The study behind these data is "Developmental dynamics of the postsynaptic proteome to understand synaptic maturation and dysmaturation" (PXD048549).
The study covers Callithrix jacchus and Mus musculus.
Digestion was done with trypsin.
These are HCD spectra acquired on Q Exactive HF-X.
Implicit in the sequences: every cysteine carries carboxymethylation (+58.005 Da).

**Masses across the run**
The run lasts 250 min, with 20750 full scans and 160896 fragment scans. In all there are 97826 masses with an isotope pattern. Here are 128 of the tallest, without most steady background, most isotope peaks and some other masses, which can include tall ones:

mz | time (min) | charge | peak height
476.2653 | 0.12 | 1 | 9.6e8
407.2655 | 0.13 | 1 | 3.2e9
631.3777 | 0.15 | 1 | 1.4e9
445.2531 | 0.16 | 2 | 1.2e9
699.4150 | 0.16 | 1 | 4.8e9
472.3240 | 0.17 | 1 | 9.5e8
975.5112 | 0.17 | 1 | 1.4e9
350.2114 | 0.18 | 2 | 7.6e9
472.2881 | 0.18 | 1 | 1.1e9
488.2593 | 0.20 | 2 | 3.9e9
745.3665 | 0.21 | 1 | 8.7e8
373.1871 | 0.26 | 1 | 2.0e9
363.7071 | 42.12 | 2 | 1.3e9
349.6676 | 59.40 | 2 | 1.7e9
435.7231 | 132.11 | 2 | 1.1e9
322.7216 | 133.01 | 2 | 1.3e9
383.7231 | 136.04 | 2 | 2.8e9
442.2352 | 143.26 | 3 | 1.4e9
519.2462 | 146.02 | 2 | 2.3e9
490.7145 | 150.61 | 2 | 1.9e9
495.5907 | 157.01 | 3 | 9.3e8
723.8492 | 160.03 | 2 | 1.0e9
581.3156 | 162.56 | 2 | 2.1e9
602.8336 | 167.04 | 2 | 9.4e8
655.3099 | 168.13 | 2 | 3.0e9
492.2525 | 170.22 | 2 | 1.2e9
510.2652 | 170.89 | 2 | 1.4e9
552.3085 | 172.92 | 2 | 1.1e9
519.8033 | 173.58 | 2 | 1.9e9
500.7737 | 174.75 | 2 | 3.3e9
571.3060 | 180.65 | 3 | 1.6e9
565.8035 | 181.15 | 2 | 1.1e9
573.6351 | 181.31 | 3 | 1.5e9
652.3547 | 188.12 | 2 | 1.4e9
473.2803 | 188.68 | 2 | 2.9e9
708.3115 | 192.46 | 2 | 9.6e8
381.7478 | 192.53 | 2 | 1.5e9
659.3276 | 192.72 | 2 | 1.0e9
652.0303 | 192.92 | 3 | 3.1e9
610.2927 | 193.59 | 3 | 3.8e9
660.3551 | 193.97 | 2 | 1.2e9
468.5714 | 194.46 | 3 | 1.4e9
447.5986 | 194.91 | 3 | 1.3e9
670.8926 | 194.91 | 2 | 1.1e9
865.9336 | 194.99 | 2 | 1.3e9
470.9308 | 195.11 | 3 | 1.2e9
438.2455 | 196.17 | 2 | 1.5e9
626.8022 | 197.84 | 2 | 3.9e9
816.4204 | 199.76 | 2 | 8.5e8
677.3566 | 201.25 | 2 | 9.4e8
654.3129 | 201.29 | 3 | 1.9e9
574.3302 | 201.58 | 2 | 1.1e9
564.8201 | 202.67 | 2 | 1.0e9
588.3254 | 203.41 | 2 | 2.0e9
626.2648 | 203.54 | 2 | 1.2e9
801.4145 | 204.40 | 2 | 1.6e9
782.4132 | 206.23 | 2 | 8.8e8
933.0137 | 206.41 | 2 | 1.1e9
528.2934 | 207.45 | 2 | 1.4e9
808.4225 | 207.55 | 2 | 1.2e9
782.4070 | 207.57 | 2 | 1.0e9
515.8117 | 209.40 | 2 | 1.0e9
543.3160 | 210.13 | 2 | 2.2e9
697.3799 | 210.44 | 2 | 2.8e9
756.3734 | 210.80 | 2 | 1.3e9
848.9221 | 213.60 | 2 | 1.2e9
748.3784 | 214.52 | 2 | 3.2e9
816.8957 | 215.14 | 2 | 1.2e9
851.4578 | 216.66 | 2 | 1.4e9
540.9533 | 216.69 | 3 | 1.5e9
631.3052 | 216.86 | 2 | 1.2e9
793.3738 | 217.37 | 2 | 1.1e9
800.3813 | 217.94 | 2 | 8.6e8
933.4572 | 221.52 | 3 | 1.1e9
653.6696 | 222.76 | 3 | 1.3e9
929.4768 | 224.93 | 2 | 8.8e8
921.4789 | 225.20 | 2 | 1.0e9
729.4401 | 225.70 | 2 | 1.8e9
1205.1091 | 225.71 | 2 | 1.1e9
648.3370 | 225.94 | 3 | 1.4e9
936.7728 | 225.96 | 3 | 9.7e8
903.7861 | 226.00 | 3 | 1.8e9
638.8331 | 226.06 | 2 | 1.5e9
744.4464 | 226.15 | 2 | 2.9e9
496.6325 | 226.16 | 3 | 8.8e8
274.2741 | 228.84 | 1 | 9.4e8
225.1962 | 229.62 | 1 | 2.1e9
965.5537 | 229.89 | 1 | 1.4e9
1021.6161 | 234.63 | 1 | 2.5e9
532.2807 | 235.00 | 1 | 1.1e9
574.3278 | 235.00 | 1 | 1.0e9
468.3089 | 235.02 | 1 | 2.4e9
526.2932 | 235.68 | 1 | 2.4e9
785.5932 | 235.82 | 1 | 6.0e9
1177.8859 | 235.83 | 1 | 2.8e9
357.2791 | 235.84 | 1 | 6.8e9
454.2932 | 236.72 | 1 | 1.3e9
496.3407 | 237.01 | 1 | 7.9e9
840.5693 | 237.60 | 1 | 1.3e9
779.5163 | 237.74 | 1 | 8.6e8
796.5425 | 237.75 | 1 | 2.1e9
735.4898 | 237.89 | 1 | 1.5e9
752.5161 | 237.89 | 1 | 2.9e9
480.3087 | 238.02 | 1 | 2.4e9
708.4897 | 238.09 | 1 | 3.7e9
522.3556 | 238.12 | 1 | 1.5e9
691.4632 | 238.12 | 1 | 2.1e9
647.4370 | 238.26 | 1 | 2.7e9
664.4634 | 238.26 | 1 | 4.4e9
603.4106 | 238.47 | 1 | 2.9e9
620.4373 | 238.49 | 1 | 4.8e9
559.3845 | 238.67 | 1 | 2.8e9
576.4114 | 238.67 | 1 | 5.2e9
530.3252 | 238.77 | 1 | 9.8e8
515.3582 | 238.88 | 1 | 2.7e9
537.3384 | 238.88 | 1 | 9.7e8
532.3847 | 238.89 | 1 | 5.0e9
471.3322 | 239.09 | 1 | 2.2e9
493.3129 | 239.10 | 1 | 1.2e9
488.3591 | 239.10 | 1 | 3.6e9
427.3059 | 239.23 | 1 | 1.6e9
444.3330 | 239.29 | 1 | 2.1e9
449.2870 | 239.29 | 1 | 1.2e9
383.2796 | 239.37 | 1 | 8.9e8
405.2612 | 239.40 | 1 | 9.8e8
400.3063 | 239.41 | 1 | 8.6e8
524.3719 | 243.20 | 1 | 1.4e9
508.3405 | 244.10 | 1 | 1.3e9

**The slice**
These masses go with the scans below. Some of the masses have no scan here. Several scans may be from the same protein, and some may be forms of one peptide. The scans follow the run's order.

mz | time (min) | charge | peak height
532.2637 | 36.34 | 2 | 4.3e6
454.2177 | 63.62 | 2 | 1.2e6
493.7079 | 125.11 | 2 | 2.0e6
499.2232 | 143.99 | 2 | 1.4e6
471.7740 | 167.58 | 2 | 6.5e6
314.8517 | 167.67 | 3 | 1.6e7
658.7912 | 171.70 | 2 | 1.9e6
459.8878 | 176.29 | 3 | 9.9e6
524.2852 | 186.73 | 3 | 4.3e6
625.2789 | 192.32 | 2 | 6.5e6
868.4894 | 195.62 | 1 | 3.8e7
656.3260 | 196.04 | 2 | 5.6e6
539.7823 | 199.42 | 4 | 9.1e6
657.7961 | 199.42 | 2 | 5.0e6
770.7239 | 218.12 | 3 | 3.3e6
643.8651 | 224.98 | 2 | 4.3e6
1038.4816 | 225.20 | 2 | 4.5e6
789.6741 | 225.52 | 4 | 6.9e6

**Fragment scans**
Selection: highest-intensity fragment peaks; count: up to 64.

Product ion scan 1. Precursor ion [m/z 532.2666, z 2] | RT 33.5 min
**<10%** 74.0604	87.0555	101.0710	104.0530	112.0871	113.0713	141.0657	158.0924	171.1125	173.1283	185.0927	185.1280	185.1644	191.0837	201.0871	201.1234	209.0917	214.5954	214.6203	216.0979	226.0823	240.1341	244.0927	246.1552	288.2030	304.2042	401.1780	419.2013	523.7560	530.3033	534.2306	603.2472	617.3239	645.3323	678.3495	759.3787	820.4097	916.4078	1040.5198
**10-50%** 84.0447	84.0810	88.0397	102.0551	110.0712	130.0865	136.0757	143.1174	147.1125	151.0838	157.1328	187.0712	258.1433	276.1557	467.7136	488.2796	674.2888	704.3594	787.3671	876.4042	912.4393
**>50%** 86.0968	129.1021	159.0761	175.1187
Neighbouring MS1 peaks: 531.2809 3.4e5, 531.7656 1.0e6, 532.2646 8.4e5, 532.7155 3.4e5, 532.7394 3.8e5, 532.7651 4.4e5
What each peak is:
mz,ion
175.12,y1 +R
288.20,y2 +L
530.30,y4 +QN
645.33,y5 +D
419.20,b3 +RFD
534.23,b4 +D
158.09,y1-NH3
523.76,precursor-NH3^2+
84.04,imm Q-NH3
86.10,imm L/I
87.06,imm N
88.04,imm D
101.07,imm Q
112.09,imm R-NH3
Proposed peptides:
* RFDDQNLR, probability 70%
Source protein: Formin like 2 (FMNL2, A0A2R8PBT8), if the peptide is right
Looks chimeric with: DAGDSEELAR, 2+, precursor 531.74. Ions: b2 187.07, b3 244.09, y2 246.16, y4 488.28, y5 617.32, y6 704.36, y8 876.40

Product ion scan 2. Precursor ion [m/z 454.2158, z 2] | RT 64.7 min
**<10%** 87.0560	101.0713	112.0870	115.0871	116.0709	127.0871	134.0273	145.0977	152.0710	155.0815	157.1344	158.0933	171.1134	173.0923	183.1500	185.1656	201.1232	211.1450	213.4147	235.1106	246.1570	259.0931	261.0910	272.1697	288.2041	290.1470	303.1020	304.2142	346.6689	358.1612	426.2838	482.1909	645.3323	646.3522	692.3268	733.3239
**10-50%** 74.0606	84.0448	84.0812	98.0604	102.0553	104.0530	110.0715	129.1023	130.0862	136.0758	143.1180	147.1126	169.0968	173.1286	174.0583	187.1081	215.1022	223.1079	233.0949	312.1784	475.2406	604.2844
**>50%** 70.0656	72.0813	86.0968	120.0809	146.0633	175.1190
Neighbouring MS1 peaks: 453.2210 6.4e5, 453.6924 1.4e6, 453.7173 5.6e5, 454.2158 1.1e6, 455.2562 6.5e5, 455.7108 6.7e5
What each peak is:
mz,ion
175.12,y1 +R
288.20,y2 +L
645.33,y5 +DQN
733.32,b6
158.09,y1-NH3
235.11,a2
84.04,imm Q-NH3
86.10,imm L/I
87.06,imm N
101.07,imm Q
112.09,imm R-NH3
120.08,imm F
Proposed peptides:
* FDDQNLR, probability 55%
Source protein: Formin like 2 (FMNL2, A0A2R8PBT8), if the peptide is right

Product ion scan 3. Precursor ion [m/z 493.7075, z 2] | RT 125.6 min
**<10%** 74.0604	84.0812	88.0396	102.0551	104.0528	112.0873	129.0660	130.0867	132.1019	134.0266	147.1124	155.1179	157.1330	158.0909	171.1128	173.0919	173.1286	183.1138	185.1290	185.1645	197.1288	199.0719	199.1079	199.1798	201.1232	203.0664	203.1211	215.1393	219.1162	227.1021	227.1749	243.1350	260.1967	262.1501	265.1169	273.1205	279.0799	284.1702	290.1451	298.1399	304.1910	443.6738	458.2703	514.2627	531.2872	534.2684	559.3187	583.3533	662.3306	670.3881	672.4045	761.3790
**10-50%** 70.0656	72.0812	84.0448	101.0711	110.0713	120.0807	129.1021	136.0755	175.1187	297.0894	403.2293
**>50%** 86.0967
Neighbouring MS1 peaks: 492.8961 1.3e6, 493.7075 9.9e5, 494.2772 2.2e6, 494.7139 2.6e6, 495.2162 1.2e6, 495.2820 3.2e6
What each peak is:
mz,ion
175.12,y1 +R
290.15,y2 +D
403.23,y3 +I
534.27,y4 +M
662.33,y5 +Q
158.09,y1-NH3
273.12,y2-NH3
134.03,a1
297.09,a2
84.04,imm Q-NH3
86.10,imm L/I
88.04,imm D
101.07,imm Q
104.05,imm M
112.09,imm R-NH3
136.08,imm Y
Proposed peptides:
* CYQMIDR, probability 99%
Source protein: ATCAY kinesin light chain interacting caytaxin (ATCAY, F7G4X1)

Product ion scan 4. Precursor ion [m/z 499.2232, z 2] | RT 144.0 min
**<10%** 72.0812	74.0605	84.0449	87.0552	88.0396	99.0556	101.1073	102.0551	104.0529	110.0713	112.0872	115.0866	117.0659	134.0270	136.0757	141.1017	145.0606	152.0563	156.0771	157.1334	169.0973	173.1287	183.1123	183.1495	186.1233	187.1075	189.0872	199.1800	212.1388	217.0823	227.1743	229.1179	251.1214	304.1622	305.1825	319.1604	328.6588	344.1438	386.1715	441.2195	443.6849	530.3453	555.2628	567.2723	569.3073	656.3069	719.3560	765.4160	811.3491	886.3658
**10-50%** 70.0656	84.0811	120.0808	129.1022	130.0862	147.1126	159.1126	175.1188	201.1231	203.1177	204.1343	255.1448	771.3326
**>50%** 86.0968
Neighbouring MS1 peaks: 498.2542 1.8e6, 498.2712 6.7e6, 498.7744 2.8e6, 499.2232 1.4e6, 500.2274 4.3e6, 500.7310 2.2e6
What each peak is: no ion series assigned
Proposed peptides: not identified

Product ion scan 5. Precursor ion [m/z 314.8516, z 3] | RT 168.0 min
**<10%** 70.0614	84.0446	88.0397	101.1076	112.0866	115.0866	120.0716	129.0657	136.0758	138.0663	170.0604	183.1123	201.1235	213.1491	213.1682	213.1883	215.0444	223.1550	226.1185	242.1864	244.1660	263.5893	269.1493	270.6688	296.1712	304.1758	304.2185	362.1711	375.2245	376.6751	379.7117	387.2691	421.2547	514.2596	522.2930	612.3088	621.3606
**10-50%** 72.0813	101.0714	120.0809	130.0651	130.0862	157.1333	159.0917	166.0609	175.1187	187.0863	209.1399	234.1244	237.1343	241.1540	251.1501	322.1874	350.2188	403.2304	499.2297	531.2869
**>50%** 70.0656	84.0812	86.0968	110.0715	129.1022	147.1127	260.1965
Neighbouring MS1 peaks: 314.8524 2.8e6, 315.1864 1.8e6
What each peak is:
mz,ion
147.11,y1 +K
260.20,y2 +L
375.22,y3 +D
522.29,y4 +F
621.36,y5 +V
379.71,y6^2+ +H
322.19,b3 +AIH
421.25,b4 +V
129.10,y1-H2O
130.09,y1-NH3
242.19,y2-H2O
304.18,b3-H2O
157.13,a2
209.14,internal HV-CO
223.16,internal IH-CO
237.13,internal HV
251.15,internal IH
350.22,internal IHV
362.17,internal VFD
499.23,internal HVFD
72.08,imm V
84.08,imm K-NH3
86.10,imm L/I
88.04,imm D
101.11,imm K
110.07,imm H
120.08,imm F
Proposed peptides:
* AIHVFDLK, probability 99%
Source protein: Formin like 2 (FMNL2, A0A2R8PBT8)

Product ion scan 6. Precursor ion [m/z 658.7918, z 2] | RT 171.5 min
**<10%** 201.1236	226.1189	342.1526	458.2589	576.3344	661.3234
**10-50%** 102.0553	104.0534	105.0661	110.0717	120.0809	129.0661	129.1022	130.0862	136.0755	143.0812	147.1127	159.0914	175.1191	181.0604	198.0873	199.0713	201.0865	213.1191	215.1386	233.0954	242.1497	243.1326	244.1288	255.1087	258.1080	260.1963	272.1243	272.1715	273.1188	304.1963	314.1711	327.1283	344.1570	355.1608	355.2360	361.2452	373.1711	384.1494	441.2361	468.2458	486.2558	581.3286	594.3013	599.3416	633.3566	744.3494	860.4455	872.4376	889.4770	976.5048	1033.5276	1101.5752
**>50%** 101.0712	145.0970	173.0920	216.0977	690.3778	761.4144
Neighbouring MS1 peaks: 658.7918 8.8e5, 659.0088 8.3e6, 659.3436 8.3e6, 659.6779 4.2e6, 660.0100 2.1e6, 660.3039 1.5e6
What each peak is:
mz,ion
175.12,y1 +R
272.17,y2 +P
744.35,y6
102.06,a1
101.07,imm Q
159.09,imm W
Proposed peptides:
* EEWQDEDLPR, probability 90%
Source protein: ATCAY kinesin light chain interacting caytaxin (ATCAY, F7G4X1)
Looks chimeric with: TAAELLQSQGSQAGGSQTLK, 3+, precursor 659.00. Ions: y1 147.11, b2 173.09, b3 244.13, y2 260.20, y3 361.25, b4 373.17, b5 486.26, y5 576.33, b6 599.34, y6 633.36, y7 690.38, y8 761.41, y9 889.48, y10 976.50, y11 1033.53

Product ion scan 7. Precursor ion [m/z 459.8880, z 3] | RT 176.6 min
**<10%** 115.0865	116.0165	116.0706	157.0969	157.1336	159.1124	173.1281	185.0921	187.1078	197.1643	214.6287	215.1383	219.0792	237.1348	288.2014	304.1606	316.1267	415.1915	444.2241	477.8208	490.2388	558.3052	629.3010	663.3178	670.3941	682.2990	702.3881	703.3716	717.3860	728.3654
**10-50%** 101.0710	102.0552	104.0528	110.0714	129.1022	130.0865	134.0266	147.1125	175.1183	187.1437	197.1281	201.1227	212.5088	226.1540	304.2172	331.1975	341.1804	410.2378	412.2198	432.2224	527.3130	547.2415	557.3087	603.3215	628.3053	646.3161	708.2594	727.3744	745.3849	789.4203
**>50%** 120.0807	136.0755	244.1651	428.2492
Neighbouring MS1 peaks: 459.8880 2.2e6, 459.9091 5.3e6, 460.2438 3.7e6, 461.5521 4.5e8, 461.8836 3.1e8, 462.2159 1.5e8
What each peak is:
mz,ion
175.12,y1 +R
304.16,y2 +E
432.22,y3 +Q
547.24,y4 +D
708.26,y5 +C
444.22,b3 +KWE
557.31,b4 +L
670.39,b5 +I
415.19,y3-NH3
101.07,imm Q
102.06,imm E
Proposed peptides:
* KWELICDQER, probability 90%
Source protein: Formin like 2 (FMNL2, A0A2R8PBT8) (or a close relative)

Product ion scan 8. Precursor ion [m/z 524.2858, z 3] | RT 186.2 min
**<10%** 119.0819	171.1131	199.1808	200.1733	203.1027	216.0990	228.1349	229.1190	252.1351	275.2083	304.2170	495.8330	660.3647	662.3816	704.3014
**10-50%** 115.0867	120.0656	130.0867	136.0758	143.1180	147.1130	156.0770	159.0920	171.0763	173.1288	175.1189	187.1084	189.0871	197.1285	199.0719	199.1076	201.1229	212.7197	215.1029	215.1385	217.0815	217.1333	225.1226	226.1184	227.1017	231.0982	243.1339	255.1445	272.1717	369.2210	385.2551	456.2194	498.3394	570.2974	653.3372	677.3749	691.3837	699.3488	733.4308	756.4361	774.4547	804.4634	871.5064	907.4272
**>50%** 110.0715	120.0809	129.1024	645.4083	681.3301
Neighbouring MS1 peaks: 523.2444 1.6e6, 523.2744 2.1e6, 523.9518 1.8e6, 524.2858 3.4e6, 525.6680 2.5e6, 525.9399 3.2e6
What each peak is:
mz,ion
175.12,y1 +R
272.17,y2 +P
385.26,y3 +L
498.34,y4 +L
645.41,y5 +F
774.45,y6 +E
871.51,y7 +P
217.08,b2 +ES
699.35,b6
255.14,y2-NH3
756.44,y6-H2O
199.07,b2-H2O
456.22,b4-H2O
681.33,b6-H2O
907.43,b8-H2O
189.09,a2
199.11,internal PE-CO
226.12,internal PQ
227.10,internal PE
120.08,imm F
Proposed peptides:
* ESTRPQPEFLLPR with an M+1 precursor, probability 99%
Source protein: ATCAY kinesin light chain interacting caytaxin (ATCAY, F7G4X1)

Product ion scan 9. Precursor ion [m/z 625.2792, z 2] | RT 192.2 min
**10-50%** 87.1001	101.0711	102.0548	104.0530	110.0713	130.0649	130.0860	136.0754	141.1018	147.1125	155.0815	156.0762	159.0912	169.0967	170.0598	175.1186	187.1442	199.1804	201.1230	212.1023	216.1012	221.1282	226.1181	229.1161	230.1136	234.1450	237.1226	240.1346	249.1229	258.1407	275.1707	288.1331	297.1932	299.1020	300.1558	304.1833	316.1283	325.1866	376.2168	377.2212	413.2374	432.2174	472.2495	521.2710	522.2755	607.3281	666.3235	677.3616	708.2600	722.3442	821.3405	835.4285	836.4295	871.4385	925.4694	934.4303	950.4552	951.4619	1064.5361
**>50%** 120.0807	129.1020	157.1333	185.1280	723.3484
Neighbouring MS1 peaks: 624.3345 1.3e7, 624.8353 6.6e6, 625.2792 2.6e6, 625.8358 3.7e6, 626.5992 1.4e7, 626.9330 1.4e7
Relative to scan 7, the neutral mass is about 128.10 Da lighter. Recurring here: scan 7's y1, y3 and y5. Moved by the same mass: that scan's b3 to 316.13 (b2 here).
What each peak is:
mz,ion
175.12,y1 +R
432.22,y3 +QE
708.26,y5 +CD
821.34,y6 +I
934.43,y7 +L
316.13,b2 +WE
288.13,a2
101.07,imm Q
102.05,imm E
159.09,imm W
Proposed peptides:
* WELICDQER, probability 90%
Source protein: Formin like 2 (FMNL2, A0A2R8PBT8) (or a close relative)

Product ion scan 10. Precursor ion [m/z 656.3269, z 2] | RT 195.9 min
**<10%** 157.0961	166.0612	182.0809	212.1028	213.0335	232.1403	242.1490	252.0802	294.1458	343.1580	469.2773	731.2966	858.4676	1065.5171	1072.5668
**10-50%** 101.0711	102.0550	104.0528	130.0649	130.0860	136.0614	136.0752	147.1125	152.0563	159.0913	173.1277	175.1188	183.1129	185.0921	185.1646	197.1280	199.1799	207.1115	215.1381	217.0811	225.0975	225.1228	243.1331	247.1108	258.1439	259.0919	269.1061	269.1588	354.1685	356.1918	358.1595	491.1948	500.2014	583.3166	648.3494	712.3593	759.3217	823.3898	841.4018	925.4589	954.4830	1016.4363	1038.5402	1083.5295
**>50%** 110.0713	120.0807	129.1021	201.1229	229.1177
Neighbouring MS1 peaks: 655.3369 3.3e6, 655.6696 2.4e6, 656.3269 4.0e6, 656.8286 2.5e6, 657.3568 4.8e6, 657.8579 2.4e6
What each peak is:
mz,ion
269.16,y2 +HL
356.19,y3 +S
469.28,y4 +I
583.32,y5 +N
712.36,y6 +E
841.40,y7 +E
954.48,y8 +L
1083.53,y9 +E
229.12,b2 +VE
358.16,b3 +E
823.39,y7-H2O
1065.52,y9-H2O
201.12,a2
102.06,imm E
110.07,imm H
Proposed peptides:
* VEELEENISHL, probability 99%
Source protein: Formin like 2 (FMNL2, A0A2R8PBT8)

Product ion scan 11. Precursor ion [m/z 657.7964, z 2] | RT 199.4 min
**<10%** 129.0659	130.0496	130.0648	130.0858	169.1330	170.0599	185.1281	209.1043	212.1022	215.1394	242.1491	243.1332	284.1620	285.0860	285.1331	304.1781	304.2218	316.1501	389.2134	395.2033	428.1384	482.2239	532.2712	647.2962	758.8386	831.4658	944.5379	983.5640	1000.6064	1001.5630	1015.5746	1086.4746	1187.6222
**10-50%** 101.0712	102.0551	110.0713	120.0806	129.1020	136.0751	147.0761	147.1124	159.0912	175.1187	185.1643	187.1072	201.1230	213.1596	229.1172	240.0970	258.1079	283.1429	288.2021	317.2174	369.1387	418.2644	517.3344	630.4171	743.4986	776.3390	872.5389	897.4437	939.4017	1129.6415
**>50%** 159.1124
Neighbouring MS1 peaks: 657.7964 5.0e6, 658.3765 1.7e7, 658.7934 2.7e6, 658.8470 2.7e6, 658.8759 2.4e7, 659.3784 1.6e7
What each peak is:
mz,ion
175.12,y1 +R
288.20,y2 +L
532.27,y4 +ED
647.30,y5 +D
776.34,y6 +E
939.40,y7 +Y
1086.47,y8 +F
229.12,b2 +DL
201.12,a2
102.06,imm E
120.08,imm F
136.08,imm Y
Proposed peptides:
* DLFYEDEDLR, probability 98%
Source protein: Phosphofurin acidic cluster sorting protein 1 (PACS1, U3DPN9)

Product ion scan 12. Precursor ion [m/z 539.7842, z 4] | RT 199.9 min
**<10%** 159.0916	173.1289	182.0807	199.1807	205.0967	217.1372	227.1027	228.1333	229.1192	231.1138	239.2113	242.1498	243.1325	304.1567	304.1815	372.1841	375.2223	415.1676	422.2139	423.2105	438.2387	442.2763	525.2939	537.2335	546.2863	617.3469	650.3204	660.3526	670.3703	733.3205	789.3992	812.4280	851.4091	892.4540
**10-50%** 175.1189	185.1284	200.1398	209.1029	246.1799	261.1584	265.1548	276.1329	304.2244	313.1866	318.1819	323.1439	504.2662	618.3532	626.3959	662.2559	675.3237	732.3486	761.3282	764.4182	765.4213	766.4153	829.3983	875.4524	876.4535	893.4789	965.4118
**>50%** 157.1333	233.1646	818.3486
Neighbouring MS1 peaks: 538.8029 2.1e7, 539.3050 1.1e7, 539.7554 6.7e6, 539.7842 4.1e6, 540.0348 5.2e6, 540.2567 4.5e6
What each peak is:
mz,ion
175.12,y1 +R
304.16,y2 +E
546.29,y4 +LE
675.32,y5 +E
732.35,y6 +G
829.40,y7 +P
209.10,b2 +AH
323.14,b3 +N
422.21,b4 +V
Proposed peptides:
* AHNVPLKLPMPEPGELEER, probability 90%
Source protein: Formin like 2 (FMNL2, A0A2R8PBT8)
Looks chimeric with: LFGVYCYR, 2+, precursor 539.76. Ions: b2 261.16, b3 318.18, y4 662.26, y5 761.33, y6 818.35, y7 965.41

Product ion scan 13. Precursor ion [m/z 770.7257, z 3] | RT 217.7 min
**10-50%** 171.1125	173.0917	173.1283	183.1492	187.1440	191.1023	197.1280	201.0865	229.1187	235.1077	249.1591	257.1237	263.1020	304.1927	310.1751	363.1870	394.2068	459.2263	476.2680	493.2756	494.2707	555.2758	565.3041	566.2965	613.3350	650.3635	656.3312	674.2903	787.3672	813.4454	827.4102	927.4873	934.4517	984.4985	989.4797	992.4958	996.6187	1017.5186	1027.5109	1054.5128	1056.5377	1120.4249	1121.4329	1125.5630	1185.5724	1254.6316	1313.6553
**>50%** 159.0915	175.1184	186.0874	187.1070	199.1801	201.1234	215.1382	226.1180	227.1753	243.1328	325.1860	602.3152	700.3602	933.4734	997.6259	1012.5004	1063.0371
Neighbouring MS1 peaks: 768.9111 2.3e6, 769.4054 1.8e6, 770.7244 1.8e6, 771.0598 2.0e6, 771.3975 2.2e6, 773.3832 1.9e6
What each peak is:
mz,ion
363.19,y3 +SEK
476.27,y4 +L
613.34,y5 +H
700.36,y6 +S
813.45,y7 +I
927.49,y8 +N
1056.54,y9 +E
1185.57,y10 +E
1027.51,y17^2+
1063.04,y18^2+ +A
186.09,b2 +NA
257.12,b3 +A
1012.50,b9
1254.63,b11 +LE
173.09,y3-H2O^2+
1054.51,y18-NH3^2+
Proposed peptides:
* NAALERVEELEENISHLSEK, probability 99%
Source protein: Formin like 2 (FMNL2, A0A2R8PBT8)

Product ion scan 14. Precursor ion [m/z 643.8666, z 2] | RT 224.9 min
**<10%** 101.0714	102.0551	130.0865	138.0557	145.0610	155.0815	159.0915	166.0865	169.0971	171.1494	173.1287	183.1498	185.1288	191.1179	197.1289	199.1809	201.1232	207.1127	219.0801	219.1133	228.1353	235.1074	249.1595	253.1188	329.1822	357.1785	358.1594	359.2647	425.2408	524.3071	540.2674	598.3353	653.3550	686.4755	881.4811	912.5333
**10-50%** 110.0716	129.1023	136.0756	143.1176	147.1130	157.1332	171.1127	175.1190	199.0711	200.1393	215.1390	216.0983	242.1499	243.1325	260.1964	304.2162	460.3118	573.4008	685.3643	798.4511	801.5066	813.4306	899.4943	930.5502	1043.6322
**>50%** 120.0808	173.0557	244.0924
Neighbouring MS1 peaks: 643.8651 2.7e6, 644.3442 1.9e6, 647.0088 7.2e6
What each peak is:
mz,ion
147.11,y1 +K
260.20,y2 +L
359.26,y3 +V
460.31,y4 +T
573.40,y5 +I
686.48,y6 +I
801.51,y7 +D
930.55,y8 +E
1043.63,y9 +I
173.06,b2 +DG
244.09,b3 +A
357.18,b4 +I
129.10,y1-H2O
130.09,y1-NH3
912.53,y8-H2O
145.06,a2
216.10,a3
329.18,a4
157.13,internal AI-CO
173.13,internal TV-CO
185.13,internal AI
197.13,internal IT-H2O
201.12,internal TV
215.14,internal IT
243.13,internal IE
358.16,internal IED
102.06,imm E
Proposed peptides:
* DGAIEDIITVLK, probability 80%
* DGAIEDIITVIK, probability 20%
Source protein: a variant or close relative of Formin like 2 (FMNL2, A0A2R8PBT8)
Looks chimeric with: GLAM(ox)TLSYLFR, 2+, precursor 644.34. Ions: b2 171.11, y1 175.12, b3 242.15, y4 598.34, y5 685.36, y6 798.45, y7 899.49

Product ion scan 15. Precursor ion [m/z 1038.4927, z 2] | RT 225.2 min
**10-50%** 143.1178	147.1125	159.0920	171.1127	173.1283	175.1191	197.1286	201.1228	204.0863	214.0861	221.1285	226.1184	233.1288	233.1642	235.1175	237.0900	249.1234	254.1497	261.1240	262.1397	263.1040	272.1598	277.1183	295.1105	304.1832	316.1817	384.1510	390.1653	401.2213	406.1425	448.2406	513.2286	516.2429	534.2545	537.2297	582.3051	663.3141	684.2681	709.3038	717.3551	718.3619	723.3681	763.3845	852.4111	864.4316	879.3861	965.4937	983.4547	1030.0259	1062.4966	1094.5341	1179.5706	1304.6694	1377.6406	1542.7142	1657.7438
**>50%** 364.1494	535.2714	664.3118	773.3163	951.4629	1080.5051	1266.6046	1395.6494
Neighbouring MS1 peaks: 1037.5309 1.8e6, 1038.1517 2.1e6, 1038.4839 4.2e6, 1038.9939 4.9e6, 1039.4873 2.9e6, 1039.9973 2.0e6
What each peak is:
mz,ion
147.11,y1 +K
262.14,y2 +D
448.24,y4 +SV
535.27,y5 +S
664.31,y6 +E
763.38,y7 +V
864.43,y8 +T
951.46,y9 +S
1080.51,y10 +E
1179.57,y11 +V
1266.60,y12 +S
1395.65,y13 +E
1542.71,y14 +F
1657.74,y15 +D
171.11,b2 +AV
272.16,b3 +T
534.25,b5 +FD
1062.50,y10-H2O
1377.64,y13-H2O
254.15,b3-H2O
401.22,b4-H2O
516.24,b5-H2O
663.31,b6-H2O
879.39,b8-H2O
143.12,a2
173.13,internal VT-CO
201.12,internal VT
221.13,internal TF-CO
249.12,internal TF
263.10,internal FD
277.12,internal FE
364.15,internal TFD
Proposed peptides:
* AVTFDFESVESTVESSVDK, probability 99%
Source protein: Formin like 2 (FMNL2, A0A2R8PBT8)

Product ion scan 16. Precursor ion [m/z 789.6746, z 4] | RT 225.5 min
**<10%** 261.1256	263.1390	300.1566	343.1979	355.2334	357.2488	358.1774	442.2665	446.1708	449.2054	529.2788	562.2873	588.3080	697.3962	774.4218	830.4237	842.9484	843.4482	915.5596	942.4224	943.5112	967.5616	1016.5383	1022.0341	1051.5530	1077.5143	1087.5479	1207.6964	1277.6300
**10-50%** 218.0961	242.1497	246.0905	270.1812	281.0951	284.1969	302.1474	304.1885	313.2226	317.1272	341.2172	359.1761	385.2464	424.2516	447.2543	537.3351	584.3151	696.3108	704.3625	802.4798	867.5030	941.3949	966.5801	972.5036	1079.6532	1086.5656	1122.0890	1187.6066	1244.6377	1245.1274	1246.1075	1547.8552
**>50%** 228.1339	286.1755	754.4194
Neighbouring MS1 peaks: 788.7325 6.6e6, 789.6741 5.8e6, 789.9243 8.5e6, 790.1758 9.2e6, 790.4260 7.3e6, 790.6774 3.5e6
What each peak is:
mz,ion
447.25,y4
584.32,y5 +H
697.40,y6 +L
754.42,y7 +G
867.50,y8 +L
966.58,y9 +V
1079.65,y10 +L
1207.70,y12 +GA
1547.86,y15 +PNE
774.42,y15^2+
842.95,y16^2+ +H
972.50,y18^2+ +MQ
1022.03,y19^2+ +V
1086.57,y20^2+ +E
1122.09,y21^2+ +A
1187.61,y22^2+ +M
1244.64,y23^2+ +N
286.18,b3 +TLA
385.25,b4 +V
442.27,b5 +G
343.20,y3-NH3
424.25,b5-H2O
537.34,b6-H2O
357.25,a4
218.10,internal NM-CO
228.13,internal IN
242.15,internal GAL
246.09,internal NM
270.18,internal VGL
284.20,internal LAV
300.16,internal AEV
317.13,internal NMA
341.22,internal LIN
359.18,internal INM
446.17,internal NMAE
843.45,y16^2+ 13C
Proposed peptides:
* TLAVGLINMAEVMQHPNEGALVLGLHSNVK, probability 99%
Source protein: Phosphofurin acidic cluster sorting protein 1 (PACS1, U3DPN9)

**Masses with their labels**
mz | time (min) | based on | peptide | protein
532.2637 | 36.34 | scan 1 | RFDDQNLR (uncertain) | FMNL2, if the peptide is right
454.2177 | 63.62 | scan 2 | FDDQNLR (uncertain) | FMNL2, if the peptide is right
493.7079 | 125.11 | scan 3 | CYQMIDR | ATCAY
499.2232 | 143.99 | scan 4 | unknown | -
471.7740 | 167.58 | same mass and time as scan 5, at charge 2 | AIHVFDLK | FMNL2
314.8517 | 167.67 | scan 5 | AIHVFDLK | FMNL2
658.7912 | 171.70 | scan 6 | EEWQDEDLPR | ATCAY
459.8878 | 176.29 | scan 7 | KWELICDQER | FMNL2 (or a close relative)
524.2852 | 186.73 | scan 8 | ESTRPQPEFLLPR with an M+1 precursor | ATCAY
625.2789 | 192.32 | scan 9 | WELICDQER | FMNL2 (or a close relative)
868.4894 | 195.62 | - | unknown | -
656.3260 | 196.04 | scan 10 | VEELEENISHL | FMNL2
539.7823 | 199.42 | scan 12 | AHNVPLKLPMPEPGELEER | FMNL2
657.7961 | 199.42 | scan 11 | DLFYEDEDLR | PACS1
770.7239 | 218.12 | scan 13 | NAALERVEELEENISHLSEK | FMNL2
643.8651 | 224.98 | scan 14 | DGAIEDIITVLK (I or L uncertain) | a variant or close relative of FMNL2
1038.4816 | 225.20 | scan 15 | AVTFDFESVESTVESSVDK | FMNL2
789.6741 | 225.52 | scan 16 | TLAVGLINMAEVMQHPNEGALVLGLHSNVK | PACS1

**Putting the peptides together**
- Scans 3, 6 and 8: 3 peptides of ATCAY kinesin light chain interacting caytaxin (ATCAY, F7G4X1). These scans cover residues 17-26, 253-259 and 333-345 of its 379 residues.
- Scans 5, 7, 9, 10, 12, 13, 14 and 15: 8 peptides of Formin like 2 (FMNL2, A0A2R8PBT8) or of its close relatives. Scans 1 and 2 may belong here too.
- Scans 11 and 16: 2 peptides of Phosphofurin acidic cluster sorting protein 1 (PACS1, U3DPN9). These scans cover residues 214-243 and 304-313 of its 967 residues.